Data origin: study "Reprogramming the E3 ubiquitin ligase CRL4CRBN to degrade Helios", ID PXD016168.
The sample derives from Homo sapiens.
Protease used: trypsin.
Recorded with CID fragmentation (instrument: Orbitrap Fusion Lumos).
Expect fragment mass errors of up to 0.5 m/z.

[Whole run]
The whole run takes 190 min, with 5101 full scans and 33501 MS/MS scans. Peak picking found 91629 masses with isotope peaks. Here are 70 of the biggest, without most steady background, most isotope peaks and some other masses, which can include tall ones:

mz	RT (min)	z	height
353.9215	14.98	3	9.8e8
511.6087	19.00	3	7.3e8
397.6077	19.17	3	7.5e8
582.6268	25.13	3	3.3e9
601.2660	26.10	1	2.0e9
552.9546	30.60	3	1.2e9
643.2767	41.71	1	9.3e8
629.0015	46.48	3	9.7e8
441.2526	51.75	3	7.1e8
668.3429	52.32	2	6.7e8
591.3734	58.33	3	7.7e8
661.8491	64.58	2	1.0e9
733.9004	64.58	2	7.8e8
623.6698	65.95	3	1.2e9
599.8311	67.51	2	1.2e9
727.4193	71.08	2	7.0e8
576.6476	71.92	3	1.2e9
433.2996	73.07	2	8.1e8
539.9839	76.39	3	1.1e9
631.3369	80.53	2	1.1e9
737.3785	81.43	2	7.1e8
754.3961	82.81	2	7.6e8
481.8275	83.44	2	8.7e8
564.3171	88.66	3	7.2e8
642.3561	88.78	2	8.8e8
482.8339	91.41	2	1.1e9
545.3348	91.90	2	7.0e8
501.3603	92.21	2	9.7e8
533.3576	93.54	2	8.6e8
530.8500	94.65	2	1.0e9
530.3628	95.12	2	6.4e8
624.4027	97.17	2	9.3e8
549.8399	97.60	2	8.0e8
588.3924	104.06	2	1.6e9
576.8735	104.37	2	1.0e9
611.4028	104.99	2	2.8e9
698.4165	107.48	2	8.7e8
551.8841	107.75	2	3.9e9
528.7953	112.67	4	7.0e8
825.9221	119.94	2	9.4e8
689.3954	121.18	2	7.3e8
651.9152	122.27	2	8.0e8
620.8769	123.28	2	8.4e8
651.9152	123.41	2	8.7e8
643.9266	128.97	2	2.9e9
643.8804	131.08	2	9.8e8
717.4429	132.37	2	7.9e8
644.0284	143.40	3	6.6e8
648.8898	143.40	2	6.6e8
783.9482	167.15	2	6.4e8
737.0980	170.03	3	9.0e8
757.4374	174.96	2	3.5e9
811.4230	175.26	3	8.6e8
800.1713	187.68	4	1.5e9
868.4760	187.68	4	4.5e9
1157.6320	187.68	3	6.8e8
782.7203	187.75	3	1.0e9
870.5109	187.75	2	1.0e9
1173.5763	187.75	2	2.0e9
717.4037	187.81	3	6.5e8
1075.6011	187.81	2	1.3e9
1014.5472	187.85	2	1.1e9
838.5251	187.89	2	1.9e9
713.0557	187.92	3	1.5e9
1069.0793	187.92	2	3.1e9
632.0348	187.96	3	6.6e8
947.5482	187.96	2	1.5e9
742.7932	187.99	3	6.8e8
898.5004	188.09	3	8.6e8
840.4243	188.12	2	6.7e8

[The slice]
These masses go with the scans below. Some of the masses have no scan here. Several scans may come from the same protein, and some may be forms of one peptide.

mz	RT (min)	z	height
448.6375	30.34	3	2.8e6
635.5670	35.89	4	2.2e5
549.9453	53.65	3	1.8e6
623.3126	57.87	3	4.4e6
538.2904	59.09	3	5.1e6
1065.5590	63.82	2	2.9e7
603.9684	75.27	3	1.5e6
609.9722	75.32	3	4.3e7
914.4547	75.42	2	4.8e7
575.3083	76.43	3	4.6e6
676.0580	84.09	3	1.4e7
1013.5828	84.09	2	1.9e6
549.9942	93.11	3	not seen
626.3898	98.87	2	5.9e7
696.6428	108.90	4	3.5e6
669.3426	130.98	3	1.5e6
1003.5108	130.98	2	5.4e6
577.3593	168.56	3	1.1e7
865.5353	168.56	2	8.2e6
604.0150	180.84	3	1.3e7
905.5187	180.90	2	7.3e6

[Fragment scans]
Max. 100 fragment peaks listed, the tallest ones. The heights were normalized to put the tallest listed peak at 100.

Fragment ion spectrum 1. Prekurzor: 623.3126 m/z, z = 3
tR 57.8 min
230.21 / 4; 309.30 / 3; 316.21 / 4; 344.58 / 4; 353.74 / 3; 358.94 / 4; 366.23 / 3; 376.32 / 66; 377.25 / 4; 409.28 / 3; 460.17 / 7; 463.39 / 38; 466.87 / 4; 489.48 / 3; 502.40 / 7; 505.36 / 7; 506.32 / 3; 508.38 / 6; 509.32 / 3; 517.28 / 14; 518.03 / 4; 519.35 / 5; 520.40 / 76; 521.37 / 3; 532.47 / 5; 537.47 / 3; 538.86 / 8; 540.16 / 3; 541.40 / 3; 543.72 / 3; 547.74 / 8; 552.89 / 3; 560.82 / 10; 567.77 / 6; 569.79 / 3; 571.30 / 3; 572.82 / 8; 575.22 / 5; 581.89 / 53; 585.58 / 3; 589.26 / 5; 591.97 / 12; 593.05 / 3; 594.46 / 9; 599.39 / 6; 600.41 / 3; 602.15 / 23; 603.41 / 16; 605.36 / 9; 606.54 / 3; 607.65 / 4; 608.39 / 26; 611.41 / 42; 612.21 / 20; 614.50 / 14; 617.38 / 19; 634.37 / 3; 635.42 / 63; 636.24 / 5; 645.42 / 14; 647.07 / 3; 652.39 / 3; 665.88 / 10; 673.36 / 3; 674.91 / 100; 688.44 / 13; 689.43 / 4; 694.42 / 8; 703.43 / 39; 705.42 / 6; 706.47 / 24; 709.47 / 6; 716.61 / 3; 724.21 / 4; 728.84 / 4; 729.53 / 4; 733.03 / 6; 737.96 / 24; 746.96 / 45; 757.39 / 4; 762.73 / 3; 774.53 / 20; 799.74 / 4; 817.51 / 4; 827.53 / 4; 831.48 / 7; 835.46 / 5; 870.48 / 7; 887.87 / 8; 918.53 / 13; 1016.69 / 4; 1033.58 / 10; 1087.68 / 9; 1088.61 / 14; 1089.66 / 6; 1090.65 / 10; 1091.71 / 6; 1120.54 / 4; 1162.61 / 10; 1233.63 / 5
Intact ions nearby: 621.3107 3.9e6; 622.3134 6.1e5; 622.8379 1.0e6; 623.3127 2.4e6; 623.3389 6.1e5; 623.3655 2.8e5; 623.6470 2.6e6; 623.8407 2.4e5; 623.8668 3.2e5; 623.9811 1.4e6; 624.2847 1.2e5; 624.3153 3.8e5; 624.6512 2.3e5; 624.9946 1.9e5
Peak assignments: 376.32 is y1; 377.25 is y1 iso1; 463.39 is y2; 502.40 is y3-H2O; 517.28 is b9(2+); 519.35 is y8(2+); 520.40 is y3; 521.37 is y3 iso1; 532.47 is b4; 538.86 is y9-H2O(2+); 581.89 is b10(2+); 603.41 is y10-H2O(2+); 608.39 is b11-H2O(2+); 635.42 is y4; 636.24 is y4 iso1; 645.42 is b5; 665.88 is b12-H2O(2+); 674.91 is b12(2+); 688.44 is y5-H2O; 694.42 is b13-H2O(2+); 703.43 is b13(2+); 706.47 is y5; 737.96 is b14-H2O(2+); 746.96 is b14(2+); 774.53 is b6; 817.51 is y6-H2O; 831.48 is b7; 835.46 is y6; 918.53 is b8; 1033.58 is b9; 1162.61 is b10; 1233.63 is b11
Candidates, best first:
1) LRFDIEGSDEADGSK(+229.16) | firm

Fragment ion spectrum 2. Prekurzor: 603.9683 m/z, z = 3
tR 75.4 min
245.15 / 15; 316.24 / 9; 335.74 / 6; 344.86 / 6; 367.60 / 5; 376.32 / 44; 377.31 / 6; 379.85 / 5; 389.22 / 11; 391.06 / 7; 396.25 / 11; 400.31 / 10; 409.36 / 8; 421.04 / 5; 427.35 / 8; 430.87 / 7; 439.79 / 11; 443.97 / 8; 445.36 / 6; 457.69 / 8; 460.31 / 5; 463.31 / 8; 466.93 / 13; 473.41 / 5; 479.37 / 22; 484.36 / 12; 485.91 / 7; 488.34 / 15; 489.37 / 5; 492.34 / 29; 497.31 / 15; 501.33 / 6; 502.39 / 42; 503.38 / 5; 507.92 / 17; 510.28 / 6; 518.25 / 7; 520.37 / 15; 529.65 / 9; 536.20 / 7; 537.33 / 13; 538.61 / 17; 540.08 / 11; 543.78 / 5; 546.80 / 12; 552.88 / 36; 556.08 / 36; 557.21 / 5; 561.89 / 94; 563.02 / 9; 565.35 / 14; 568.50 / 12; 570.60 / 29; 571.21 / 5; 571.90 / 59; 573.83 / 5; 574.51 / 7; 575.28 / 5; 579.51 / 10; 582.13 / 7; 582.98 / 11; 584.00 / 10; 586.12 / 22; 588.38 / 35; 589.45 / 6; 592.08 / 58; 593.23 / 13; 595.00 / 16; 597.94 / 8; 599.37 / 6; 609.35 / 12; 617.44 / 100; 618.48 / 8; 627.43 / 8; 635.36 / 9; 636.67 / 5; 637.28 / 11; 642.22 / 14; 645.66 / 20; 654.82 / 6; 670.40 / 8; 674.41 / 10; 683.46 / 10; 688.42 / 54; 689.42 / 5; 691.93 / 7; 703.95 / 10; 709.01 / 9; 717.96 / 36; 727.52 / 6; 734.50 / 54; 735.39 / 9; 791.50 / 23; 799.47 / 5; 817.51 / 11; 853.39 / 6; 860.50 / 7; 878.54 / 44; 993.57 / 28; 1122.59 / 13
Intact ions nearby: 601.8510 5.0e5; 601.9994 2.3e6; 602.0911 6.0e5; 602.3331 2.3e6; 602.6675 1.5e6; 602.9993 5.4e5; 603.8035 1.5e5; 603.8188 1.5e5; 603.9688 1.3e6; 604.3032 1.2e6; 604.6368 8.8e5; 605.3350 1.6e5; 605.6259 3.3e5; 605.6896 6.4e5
Peak assignments: nothing assigned
Candidates, best first: unidentified

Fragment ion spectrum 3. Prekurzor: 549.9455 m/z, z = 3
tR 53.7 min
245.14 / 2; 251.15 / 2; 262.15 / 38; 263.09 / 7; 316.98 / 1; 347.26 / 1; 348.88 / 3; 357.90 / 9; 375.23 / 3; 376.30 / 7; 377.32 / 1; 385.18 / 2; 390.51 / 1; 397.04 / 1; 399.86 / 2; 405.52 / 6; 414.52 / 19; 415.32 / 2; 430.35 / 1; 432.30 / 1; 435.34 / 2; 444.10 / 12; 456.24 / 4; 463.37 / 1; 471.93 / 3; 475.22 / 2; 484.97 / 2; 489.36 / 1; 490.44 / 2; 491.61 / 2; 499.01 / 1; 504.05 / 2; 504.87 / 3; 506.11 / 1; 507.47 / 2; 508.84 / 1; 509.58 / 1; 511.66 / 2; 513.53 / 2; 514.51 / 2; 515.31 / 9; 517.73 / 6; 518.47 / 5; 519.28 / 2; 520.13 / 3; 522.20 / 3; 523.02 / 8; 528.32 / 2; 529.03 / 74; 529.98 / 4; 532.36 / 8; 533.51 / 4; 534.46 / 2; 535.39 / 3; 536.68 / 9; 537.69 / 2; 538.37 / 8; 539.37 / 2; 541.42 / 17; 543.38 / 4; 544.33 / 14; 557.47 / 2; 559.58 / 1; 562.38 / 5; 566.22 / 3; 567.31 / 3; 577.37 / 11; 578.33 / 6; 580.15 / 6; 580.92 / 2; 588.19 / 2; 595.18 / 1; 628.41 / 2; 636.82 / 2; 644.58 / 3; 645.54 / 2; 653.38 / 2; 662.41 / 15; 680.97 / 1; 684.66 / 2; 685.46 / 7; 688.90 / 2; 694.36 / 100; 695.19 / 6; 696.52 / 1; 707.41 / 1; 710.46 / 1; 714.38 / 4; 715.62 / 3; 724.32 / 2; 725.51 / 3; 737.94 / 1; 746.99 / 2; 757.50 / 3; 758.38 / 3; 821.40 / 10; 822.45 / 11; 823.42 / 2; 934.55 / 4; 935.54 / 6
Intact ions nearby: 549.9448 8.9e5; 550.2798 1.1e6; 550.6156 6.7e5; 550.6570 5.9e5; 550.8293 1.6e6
Peak assignments: 262.15 is y2; 357.90 is y6(2+); 414.52 is y7(2+); 536.68 is y9(2+) or b7(2+); 544.33 is p-H2O(3+); 577.37 is y5 or b3; 714.38 is y6; 821.40 is b5; 934.55 is b6
Candidates, best first:
1) (+229.16)-M(+15.99)SLEDLHSLDSR | firm

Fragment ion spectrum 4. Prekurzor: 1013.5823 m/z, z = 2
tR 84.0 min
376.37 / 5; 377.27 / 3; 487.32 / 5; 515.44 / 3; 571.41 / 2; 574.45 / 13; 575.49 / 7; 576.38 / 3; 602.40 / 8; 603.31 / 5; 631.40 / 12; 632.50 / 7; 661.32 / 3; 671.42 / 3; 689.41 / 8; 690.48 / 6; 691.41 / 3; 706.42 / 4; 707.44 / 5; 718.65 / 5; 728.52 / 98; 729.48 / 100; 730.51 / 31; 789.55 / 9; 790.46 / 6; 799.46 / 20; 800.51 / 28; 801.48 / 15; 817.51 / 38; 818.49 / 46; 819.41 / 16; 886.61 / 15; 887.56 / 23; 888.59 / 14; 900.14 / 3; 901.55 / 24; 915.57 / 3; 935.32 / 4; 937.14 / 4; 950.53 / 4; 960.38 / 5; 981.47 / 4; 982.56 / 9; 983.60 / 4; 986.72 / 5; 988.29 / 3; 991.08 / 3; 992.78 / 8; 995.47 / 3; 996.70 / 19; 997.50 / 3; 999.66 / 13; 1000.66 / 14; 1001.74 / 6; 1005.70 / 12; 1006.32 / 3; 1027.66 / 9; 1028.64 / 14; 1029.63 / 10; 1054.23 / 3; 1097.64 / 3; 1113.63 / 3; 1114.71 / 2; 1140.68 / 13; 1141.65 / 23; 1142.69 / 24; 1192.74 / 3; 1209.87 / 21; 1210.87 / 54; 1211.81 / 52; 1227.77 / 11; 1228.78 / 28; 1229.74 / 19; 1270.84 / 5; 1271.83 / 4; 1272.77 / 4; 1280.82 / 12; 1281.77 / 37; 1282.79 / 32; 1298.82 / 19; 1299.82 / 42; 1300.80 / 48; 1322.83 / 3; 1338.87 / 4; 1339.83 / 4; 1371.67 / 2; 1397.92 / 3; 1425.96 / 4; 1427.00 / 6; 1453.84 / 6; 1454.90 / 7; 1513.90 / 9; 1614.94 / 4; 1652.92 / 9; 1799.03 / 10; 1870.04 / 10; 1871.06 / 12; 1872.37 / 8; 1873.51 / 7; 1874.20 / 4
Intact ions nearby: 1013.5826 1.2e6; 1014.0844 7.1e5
Peak assignments: 376.37 is y1; 487.32 is a3; 515.44 is b3; 574.45 is y3; 602.40 is b4; 631.40 is y4; 671.42 is b5-H2O; 689.41 is b5; 728.52 is y5; 789.55 is a6; 799.46 is b6-H2O or y6; 800.51 is b6-NH3; 801.48 is b6-NH3 iso1; 817.51 is b6; 886.61 is y7; 982.56 is y8-NH3; 983.60 is y8-NH3 iso1; 999.66 is y8; 1027.66 is b8; 1140.68 is b9; 1192.74 is y10-NH3; 1209.87 is y10; 1227.77 is b10; 1270.84 is a11; 1280.82 is b11-H2O; 1281.77 is b11-NH3; 1282.79 is b11-NH3 iso1; 1298.82 is b11
Candidates, best first:
1) (+229.16)-PSTSSQPILSAPGPTK(+229.16) | firm

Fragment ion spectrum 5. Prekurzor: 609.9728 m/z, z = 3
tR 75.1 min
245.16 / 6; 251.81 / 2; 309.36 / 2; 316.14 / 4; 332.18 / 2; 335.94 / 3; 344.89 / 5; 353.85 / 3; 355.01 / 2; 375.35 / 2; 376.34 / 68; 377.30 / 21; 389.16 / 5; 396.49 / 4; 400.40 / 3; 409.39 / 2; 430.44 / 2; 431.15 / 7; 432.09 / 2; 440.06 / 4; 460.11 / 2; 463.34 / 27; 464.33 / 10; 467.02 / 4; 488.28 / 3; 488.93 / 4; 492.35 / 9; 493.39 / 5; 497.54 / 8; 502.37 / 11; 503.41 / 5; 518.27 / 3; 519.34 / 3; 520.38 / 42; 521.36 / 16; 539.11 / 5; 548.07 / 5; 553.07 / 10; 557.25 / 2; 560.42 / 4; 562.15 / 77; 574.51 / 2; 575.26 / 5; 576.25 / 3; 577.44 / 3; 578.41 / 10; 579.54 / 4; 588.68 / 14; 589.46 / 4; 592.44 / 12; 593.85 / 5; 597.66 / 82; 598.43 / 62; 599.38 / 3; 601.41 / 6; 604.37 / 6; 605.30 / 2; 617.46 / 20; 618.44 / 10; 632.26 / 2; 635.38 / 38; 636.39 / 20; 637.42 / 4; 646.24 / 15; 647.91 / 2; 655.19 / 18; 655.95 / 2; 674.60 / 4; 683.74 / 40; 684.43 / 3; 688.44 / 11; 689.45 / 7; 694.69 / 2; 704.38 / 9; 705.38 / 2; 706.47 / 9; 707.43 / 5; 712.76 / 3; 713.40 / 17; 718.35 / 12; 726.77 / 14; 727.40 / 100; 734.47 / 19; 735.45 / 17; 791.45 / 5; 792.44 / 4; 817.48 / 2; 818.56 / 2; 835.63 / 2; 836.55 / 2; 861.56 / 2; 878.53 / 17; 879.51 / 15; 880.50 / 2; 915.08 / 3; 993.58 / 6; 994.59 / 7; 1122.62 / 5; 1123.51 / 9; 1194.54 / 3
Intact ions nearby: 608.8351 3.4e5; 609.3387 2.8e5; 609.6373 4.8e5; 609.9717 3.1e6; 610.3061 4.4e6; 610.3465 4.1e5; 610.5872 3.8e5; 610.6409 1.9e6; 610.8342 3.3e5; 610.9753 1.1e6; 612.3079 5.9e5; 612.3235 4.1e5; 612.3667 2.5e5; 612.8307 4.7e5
Against scan 1, this peptide measures about 40.02 Da lighter. The peaks in common include scan 1's y1, y2, y3, y4, y5 and y6. Shifted by that mass: that scan's b4 to 492.35 (b2 here), b6 to 734.47 (b4 here), b7 to 791.45 (b5 here), b8 to 878.53 (b6 here), b9 to 993.58 (b7 here).
Peak assignments: 376.34 is y1; 463.34 is y2; 492.35 is b2; 497.54 is b7(2+); 502.37 is y3-H2O; 520.38 is y3; 521.36 is y3 iso1; 553.07 is b8-H2O(2+); 562.15 is b8(2+); 577.44 is a3; 597.66 is b9(2+); 617.46 is y4-H2O; 618.44 is y4-H2O iso1; 635.38 is y4; 636.39 is y4 iso1; 655.19 is b10(2+); 683.74 is b11(2+); 688.44 is y5-H2O; 706.47 is y5; 707.43 is y5 iso1; 726.77 is b12(2+) or y12(2+); 734.47 is b4; 791.45 is b5; 835.63 is y6; 878.53 is b6; 993.58 is b7; 1122.62 is b8
Candidates, best first:
1) (+229.16)-FDIEGSDEADGSK(+229.16) | firm

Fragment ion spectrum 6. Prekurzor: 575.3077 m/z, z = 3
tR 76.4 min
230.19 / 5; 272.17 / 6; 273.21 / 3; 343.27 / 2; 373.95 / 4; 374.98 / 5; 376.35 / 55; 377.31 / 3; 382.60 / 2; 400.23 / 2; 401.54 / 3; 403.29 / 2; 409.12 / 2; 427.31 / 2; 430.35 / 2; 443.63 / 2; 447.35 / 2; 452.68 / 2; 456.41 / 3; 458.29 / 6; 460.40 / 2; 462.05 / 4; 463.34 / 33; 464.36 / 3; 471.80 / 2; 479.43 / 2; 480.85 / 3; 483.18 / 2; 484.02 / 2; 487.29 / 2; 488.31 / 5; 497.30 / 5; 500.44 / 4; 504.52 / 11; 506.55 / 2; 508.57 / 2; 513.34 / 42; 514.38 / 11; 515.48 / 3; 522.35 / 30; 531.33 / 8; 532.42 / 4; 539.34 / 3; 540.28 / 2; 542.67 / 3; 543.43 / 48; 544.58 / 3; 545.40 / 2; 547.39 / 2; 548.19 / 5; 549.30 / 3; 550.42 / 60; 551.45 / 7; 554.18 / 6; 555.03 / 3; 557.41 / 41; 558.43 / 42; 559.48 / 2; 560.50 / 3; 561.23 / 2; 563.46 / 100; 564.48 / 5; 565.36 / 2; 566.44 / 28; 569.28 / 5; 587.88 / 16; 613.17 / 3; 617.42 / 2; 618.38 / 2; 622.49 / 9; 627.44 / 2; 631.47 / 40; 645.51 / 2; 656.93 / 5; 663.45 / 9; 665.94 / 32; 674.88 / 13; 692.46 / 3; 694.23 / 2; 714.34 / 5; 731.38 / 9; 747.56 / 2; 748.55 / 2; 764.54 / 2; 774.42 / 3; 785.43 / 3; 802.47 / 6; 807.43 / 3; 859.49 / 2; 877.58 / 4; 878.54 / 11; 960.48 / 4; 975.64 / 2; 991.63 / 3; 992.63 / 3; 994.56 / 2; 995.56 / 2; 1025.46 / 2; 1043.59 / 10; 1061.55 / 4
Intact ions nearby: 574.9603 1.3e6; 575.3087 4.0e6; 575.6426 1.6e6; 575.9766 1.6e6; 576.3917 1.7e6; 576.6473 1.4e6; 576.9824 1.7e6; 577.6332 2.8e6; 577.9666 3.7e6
Peak assignments: 376.35 is y1; 377.31 is y1 iso1; 463.34 is y2; 464.36 is y2 iso1; 497.30 is y8(2+); 522.35 is b10-H2O(2+); 531.33 is b10(2+); 550.42 is y3; 551.45 is y3 iso1; 587.88 is b11(2+); 618.38 is b5; 622.49 is b12-H2O(2+); 631.47 is b12(2+); 663.45 is y4; 665.94 is b13-H2O(2+); 674.88 is b13(2+); 714.34 is b6-NH3; 731.38 is b6; 802.47 is b7; 859.49 is b8; 960.48 is b9; 1043.59 is b10-H2O; 1061.55 is b10
Candidates, best first:
1) QDLM(+15.99)NIAGTTLSSK(+229.16) | firm

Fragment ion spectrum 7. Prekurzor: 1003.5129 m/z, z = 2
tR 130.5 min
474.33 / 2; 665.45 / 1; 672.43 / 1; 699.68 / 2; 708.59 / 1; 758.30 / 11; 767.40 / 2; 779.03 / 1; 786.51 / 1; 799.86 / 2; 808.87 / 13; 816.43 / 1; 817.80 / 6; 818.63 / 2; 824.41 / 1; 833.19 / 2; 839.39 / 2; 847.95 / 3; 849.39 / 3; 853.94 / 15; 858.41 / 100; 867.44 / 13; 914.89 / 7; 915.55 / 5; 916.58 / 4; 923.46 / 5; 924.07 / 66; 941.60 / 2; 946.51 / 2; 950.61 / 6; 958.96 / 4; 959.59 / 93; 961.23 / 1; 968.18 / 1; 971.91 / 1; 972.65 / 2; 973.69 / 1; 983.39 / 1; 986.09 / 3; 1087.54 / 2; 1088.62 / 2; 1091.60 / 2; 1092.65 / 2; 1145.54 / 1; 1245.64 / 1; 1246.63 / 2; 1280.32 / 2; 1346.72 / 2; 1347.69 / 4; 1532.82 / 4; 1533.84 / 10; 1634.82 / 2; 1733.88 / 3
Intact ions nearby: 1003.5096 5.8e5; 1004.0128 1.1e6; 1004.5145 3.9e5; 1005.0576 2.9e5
Peak assignments: 474.33 is y5; 915.55 is b6; 1245.64 is b10; 1346.72 is b11; 1532.82 is b13
Candidates, best first:
1) (+229.16)-VQDDEVGDGTTSVTVLAA | good

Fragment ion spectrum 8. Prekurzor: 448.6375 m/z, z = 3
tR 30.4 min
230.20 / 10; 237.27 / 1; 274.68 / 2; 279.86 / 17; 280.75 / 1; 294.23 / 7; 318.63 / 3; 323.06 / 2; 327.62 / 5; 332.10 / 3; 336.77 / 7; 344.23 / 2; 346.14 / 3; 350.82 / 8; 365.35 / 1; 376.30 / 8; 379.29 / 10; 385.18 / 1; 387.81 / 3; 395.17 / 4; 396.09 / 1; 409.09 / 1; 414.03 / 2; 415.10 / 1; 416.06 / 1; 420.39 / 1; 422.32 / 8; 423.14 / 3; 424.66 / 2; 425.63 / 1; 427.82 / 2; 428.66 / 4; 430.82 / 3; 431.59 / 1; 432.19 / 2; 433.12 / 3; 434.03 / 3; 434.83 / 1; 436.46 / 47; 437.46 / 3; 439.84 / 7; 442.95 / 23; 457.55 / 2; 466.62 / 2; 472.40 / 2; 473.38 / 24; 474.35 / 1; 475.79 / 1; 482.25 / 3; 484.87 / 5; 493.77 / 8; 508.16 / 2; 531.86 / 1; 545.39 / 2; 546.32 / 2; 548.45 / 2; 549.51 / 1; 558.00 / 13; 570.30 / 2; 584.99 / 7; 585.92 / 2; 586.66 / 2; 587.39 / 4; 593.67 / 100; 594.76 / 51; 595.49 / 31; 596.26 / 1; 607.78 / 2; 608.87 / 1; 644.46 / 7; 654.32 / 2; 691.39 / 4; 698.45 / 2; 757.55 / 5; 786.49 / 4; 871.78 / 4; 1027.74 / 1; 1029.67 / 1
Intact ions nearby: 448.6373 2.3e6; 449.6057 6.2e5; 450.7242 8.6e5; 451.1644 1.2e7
Peak assignments: 294.23 is y4(2+); 350.82 is y5(2+); 376.30 is y1; 379.29 is b3(2+); 436.46 is b5(2+); 442.95 is p-H2O(3+); 473.38 is y2; 474.35 is y2 iso1; 484.87 is b6(2+); 587.39 is y4; 644.46 is b2; 757.55 is b3
Candidates, best first:
1) (+229.16)-GK(+229.16)LGGPK(+229.16) | fair

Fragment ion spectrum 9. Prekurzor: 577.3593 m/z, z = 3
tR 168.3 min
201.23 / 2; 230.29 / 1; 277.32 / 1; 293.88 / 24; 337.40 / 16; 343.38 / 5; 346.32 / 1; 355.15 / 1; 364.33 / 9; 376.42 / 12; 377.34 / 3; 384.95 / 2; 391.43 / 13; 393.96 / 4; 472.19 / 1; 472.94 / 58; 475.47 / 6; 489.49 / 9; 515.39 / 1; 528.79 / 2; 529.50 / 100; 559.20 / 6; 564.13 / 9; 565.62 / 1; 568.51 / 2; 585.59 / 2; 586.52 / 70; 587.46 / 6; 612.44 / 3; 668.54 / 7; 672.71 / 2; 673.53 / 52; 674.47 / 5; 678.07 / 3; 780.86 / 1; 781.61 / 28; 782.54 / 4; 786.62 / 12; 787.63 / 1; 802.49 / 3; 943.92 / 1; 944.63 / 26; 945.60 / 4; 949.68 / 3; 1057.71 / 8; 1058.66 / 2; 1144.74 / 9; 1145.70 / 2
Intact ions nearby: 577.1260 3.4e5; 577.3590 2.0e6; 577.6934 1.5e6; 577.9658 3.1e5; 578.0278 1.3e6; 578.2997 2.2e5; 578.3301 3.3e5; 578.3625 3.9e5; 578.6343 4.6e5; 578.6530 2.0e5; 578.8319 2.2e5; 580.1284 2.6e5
Peak assignments: 293.88 is y3(2+); 337.40 is y4(2+); 343.38 is b1; 376.42 is y1; 377.34 is y1 iso1; 391.43 is b6(2+); 393.96 is y5(2+); 472.94 is b7(2+); 475.47 is y6(2+); 489.49 is y2; 529.50 is b8(2+); 564.13 is b9-H2O(2+); 568.51 is y3-H2O; 586.52 is y3; 587.46 is y3 iso1; 612.44 is b10-H2O(2+); 668.54 is b5; 673.53 is y4; 674.47 is y4 iso1; 678.07 is b11(2+); 781.61 is b6; 782.54 is b6 iso1; 786.62 is y5; 787.63 is y5 iso1; 944.63 is b7; 945.60 is b7 iso1; 949.68 is y6; 1057.71 is b8; 1058.66 is b8 iso1; 1144.74 is b9; 1145.70 is b9 iso1
Candidates, best first:
1) (+229.16)-IPGGNIYISPLK(+229.16) | firm

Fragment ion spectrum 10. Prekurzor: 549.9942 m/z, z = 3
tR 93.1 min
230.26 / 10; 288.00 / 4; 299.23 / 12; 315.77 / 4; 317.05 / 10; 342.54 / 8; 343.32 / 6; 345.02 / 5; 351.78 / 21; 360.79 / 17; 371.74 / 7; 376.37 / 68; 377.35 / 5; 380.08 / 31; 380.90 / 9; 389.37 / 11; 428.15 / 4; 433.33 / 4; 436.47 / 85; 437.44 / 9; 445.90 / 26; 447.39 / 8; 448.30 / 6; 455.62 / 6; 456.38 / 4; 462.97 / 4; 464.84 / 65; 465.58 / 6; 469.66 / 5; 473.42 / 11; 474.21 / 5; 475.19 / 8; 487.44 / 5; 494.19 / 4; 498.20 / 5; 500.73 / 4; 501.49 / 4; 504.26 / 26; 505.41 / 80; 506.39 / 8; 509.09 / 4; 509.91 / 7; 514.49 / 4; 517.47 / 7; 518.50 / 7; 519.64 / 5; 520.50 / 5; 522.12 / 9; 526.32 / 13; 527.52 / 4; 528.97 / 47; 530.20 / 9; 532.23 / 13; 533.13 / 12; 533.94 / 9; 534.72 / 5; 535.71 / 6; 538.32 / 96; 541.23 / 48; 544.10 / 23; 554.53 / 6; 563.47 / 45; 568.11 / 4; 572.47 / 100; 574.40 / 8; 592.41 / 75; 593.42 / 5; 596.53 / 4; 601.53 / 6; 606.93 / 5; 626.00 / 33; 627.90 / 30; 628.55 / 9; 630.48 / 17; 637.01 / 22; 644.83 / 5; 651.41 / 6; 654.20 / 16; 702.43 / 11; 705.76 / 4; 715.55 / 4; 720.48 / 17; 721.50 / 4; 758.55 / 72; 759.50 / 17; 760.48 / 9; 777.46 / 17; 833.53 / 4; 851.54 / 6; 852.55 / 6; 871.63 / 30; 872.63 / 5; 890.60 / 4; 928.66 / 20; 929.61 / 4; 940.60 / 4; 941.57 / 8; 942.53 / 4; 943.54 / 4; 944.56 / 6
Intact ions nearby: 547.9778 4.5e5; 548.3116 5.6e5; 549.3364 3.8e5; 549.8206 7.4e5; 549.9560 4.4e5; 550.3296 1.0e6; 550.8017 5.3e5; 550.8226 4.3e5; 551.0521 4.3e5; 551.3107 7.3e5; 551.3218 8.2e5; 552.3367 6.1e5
Peak assignments: 360.79 is y4(2+); 376.37 is y1; 377.35 is y1 iso1; 380.08 is b5(2+); 389.37 is y5(2+); 436.47 is b6(2+); 445.90 is y6(2+); 464.84 is b7(2+); 505.41 is y2; 506.39 is y2 iso1; 509.91 is y7(2+); 517.47 is b3; 528.97 is b8(2+); 544.10 is p-H2O(3+); 563.47 is b9-H2O(2+); 572.47 is b9(2+); 574.40 is y3-H2O; 592.41 is y3; 593.42 is y3 iso1; 627.90 is b10-H2O(2+); 630.48 is b4; 637.01 is b10(2+); 702.43 is y4-H2O; 720.48 is y4; 721.50 is y4 iso1; 758.55 is b5; 759.50 is b5 iso1; 777.46 is y5; 871.63 is b6; 872.63 is b6 iso1; 890.60 is y6; 928.66 is b7; 929.61 is b7 iso1
Candidates, best first:
1) (+229.16)-LSSIQLGQSEK(+229.16) | firm

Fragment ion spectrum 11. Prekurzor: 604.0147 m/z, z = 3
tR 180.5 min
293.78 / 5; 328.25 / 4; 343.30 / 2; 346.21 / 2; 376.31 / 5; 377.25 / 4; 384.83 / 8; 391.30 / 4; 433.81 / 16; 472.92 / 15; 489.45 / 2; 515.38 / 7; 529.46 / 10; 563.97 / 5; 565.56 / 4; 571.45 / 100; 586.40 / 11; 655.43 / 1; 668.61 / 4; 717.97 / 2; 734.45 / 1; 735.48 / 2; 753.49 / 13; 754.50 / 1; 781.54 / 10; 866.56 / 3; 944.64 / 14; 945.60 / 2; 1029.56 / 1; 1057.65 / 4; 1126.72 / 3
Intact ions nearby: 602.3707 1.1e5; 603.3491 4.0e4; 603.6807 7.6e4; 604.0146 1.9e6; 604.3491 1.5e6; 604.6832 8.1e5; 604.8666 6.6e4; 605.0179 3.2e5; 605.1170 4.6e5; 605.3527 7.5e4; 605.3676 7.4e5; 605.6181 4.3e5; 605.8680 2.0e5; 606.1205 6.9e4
Compared with scan 9, the neutral mass is about 79.97 Da heavier. Shared peaks include that scan's b7, b7(2+), b8, b8(2+), y1, y2, y3 and y3(2+). Shifted by that mass, divided by the ion's charge: that scan's y4 to 753.49, y5 to 866.56, y5(2+) to 433.81, y6 to 1029.56, y6(2+) to 515.38.
Peak assignments: 293.78 is y3(2+); 328.25 is y4-H3PO4(2+); 343.30 is b1; 376.31 is y1; 384.83 is y5-H3PO4(2+); 391.30 is b6(2+); 433.81 is y5(2+); 472.92 is b7(2+); 489.45 is y2; 515.38 is y6(2+); 529.46 is b8(2+); 563.97 is b9-H3PO4(2+); 571.45 is p-H3PO4(3+); 586.40 is y3; 655.43 is y4-H3PO4; 668.61 is b5; 735.48 is y4-H2O; 753.49 is y4; 754.50 is y4 iso1; 781.54 is b6; 866.56 is y5; 944.64 is b7; 945.60 is b7 iso1; 1029.56 is y6; 1057.65 is b8; 1126.72 is b9-H3PO4
Candidates, best first:
1) (+229.16)-IPGGNIYIS(+79.97)PLK(+229.16) | firm

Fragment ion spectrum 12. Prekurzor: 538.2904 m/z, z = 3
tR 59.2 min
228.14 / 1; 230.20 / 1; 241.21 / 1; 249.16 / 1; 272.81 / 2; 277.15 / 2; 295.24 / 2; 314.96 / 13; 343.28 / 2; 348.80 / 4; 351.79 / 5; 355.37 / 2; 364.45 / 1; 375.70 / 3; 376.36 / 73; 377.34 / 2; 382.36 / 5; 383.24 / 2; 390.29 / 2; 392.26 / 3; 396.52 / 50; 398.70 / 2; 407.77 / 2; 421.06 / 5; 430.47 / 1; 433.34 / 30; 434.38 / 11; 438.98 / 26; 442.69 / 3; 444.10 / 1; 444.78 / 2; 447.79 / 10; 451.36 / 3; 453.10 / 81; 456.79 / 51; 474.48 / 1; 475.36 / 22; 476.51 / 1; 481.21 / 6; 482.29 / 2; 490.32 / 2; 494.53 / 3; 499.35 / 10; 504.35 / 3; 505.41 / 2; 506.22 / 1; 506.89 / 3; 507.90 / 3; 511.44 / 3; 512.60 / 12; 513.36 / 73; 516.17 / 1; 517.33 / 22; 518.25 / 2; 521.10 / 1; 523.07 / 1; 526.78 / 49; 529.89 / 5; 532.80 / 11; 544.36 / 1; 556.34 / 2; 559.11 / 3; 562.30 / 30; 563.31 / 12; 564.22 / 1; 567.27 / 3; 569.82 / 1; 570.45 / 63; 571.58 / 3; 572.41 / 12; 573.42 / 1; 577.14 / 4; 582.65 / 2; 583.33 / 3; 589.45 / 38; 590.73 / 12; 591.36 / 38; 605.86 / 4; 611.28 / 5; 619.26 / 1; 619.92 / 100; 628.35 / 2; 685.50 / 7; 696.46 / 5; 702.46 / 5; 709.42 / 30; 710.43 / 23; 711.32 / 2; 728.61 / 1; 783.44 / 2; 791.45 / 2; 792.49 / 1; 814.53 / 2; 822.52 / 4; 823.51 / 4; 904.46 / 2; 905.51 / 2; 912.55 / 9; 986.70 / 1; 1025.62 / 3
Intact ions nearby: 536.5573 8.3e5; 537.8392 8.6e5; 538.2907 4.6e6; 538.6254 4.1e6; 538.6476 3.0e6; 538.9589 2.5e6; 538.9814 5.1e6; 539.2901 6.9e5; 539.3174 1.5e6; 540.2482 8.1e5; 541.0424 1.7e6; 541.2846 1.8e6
Peak assignments: 314.96 is b3(2+); 376.36 is y1; 377.34 is y1 iso1; 396.52 is b4(2+); 433.34 is y2; 434.38 is y2 iso1; 453.10 is b5(2+) or a2; 481.21 is b2; 482.29 is b2 iso1; 517.33 is b6-H2O(2+); 562.30 is y3; 563.31 is y3 iso1; 590.73 is b7(2+); 709.42 is y4; 822.52 is y5; 904.46 is b5
Candidates, best first:
1) (+229.16)-NHM(+15.99)YLFEGK(+229.16) | firm

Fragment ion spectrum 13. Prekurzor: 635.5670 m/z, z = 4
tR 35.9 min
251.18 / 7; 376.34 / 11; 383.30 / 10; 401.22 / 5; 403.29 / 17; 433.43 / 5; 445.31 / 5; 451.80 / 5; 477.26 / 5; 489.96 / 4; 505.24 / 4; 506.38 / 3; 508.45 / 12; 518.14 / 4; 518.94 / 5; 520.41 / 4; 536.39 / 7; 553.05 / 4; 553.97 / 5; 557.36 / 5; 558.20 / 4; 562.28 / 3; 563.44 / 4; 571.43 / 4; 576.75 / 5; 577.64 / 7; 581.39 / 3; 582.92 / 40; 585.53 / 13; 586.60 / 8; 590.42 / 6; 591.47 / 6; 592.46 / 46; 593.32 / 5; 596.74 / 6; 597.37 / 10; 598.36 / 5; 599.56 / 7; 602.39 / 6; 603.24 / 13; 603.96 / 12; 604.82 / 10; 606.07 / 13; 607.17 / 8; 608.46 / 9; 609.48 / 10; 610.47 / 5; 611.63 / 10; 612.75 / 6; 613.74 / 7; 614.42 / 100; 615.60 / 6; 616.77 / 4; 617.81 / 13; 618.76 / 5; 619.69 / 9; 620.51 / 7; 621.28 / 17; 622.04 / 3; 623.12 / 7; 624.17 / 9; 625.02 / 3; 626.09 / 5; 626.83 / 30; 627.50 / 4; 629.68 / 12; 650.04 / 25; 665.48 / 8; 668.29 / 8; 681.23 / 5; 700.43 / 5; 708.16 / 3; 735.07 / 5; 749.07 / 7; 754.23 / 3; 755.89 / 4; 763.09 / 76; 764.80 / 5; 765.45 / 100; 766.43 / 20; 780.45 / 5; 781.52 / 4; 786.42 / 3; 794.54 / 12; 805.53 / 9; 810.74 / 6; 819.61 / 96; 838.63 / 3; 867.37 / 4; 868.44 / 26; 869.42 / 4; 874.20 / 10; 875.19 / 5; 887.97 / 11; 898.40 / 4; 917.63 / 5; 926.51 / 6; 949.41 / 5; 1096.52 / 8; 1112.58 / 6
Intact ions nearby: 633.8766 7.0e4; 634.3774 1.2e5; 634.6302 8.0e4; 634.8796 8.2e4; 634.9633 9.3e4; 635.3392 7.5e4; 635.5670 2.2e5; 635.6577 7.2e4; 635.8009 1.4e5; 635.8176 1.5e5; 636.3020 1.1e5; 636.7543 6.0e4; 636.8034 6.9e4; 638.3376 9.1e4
Peak assignments: 383.30 is y6(2+); 508.45 is y8(2+); 585.53 is b8(2+); 592.46 is b13(3+); 597.37 is y4; 598.36 is y4 iso1; 614.42 is b3; 615.60 is b3 iso1; 621.28 is y10(2+); 650.04 is b9(2+); 668.29 is y5; 763.09 is b11(2+); 765.45 is y6; 766.43 is y6 iso1; 819.61 is b12(2+); 887.97 is b13(2+)
Candidates, best first:
1) (+229.16)-NNRPHASYEPELHPAVC(+57.02)YR | firm

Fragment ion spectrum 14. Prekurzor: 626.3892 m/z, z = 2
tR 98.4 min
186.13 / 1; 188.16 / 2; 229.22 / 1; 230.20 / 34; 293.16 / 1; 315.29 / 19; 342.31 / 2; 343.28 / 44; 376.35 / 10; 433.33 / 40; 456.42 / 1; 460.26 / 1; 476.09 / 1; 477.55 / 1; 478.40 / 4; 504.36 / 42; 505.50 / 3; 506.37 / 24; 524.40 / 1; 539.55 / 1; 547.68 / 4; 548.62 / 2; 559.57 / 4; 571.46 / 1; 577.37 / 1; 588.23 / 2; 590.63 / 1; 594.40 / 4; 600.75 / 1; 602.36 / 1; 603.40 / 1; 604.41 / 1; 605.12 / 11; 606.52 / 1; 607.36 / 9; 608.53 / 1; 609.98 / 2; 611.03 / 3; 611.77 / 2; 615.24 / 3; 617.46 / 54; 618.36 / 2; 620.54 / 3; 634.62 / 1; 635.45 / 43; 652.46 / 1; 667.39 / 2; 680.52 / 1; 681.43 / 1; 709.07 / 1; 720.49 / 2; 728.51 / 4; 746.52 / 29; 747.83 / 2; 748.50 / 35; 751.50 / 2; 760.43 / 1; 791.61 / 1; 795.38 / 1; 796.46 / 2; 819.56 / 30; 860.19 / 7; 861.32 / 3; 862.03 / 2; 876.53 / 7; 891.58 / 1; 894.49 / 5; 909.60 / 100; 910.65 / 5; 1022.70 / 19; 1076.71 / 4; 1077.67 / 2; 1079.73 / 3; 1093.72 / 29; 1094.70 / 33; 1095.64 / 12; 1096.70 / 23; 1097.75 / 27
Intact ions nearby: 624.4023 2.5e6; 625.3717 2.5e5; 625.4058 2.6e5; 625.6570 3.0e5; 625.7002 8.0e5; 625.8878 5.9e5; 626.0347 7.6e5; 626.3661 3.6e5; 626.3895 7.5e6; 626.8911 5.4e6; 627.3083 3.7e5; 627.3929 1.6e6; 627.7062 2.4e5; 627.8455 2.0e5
Peak assignments: 315.29 is a1; 343.28 is b1; 376.35 is y1; 433.33 is y2; 478.40 is a2; 504.36 is y3; 505.50 is y3 iso1; 506.37 is b2; 607.36 is a3; 635.45 is b3; 720.49 is a4; 728.51 is y5-H2O; 746.52 is y5; 748.50 is b4; 819.56 is b5; 876.53 is b6; 909.60 is y6; 910.65 is y6 iso1
Candidates, best first:
1) (+229.16)-IYELAGK(+229.16) | firm

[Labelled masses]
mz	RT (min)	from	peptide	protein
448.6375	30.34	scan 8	(+229.16)-GK(+229.16)LGGPK(+229.16) (uncertain)	PRRC2A, if the peptide is right
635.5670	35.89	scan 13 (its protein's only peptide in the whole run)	(+229.16)-NNRPHASYEPELHPAVC(+57.02)YR	TBPL1 (rests on one peptide)
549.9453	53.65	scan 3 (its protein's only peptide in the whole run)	(+229.16)-M(+15.99)SLEDLHSLDSR	CYLD (rests on one peptide)
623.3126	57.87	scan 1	LRFDIEGSDEADGSK(+229.16)	RB1
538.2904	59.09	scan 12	(+229.16)-NHM(+15.99)YLFEGK(+229.16)	CHD1L
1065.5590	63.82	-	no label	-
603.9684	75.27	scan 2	no label	-
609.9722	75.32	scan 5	(+229.16)-FDIEGSDEADGSK(+229.16)	RB1
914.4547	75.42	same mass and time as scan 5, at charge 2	(+229.16)-FDIEGSDEADGSK(+229.16)	RB1
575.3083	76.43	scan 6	QDLM(+15.99)NIAGTTLSSK(+229.16)	CCT2
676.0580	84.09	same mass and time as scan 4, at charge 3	(+229.16)-PSTSSQPILSAPGPTK(+229.16)	HECTD1
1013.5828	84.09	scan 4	(+229.16)-PSTSSQPILSAPGPTK(+229.16)	HECTD1
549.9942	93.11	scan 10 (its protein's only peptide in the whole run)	(+229.16)-LSSIQLGQSEK(+229.16)	TTLL4 (rests on one peptide)
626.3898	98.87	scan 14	(+229.16)-IYELAGK(+229.16)	CHD1L
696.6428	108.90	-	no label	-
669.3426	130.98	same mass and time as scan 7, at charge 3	(+229.16)-VQDDEVGDGTTSVTVLAA	CCT2
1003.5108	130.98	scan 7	(+229.16)-VQDDEVGDGTTSVTVLAA	CCT2
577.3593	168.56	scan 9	(+229.16)-IPGGNIYISPLK(+229.16)	RB1
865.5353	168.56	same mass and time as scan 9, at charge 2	(+229.16)-IPGGNIYISPLK(+229.16)	RB1
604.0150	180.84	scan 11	(+229.16)-IPGGNIYIS(+79.97)PLK(+229.16)	RB1
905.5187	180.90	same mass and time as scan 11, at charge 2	(+229.16)-IPGGNIYIS(+79.97)PLK(+229.16)	RB1

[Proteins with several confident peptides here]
- Scans 1, 5, 9 and 11: 3 peptides of Retinoblastoma-associated protein (RB1, P06400). These scans cover residues 799-810 and 875-889 of its 928 residues.
- Scans 6 and 7: 2 peptides of T-complex protein 1 subunit beta (CCT2, P78371). These scans cover residues 90-107 and 157-170 of its 535 residues.
- Scans 12 and 14: 2 peptides of Chromodomain-helicase-DNA-binding protein 1-like (CHD1L, Q86WJ1). These scans cover residues 570-578 and 765-771 of its 897 residues.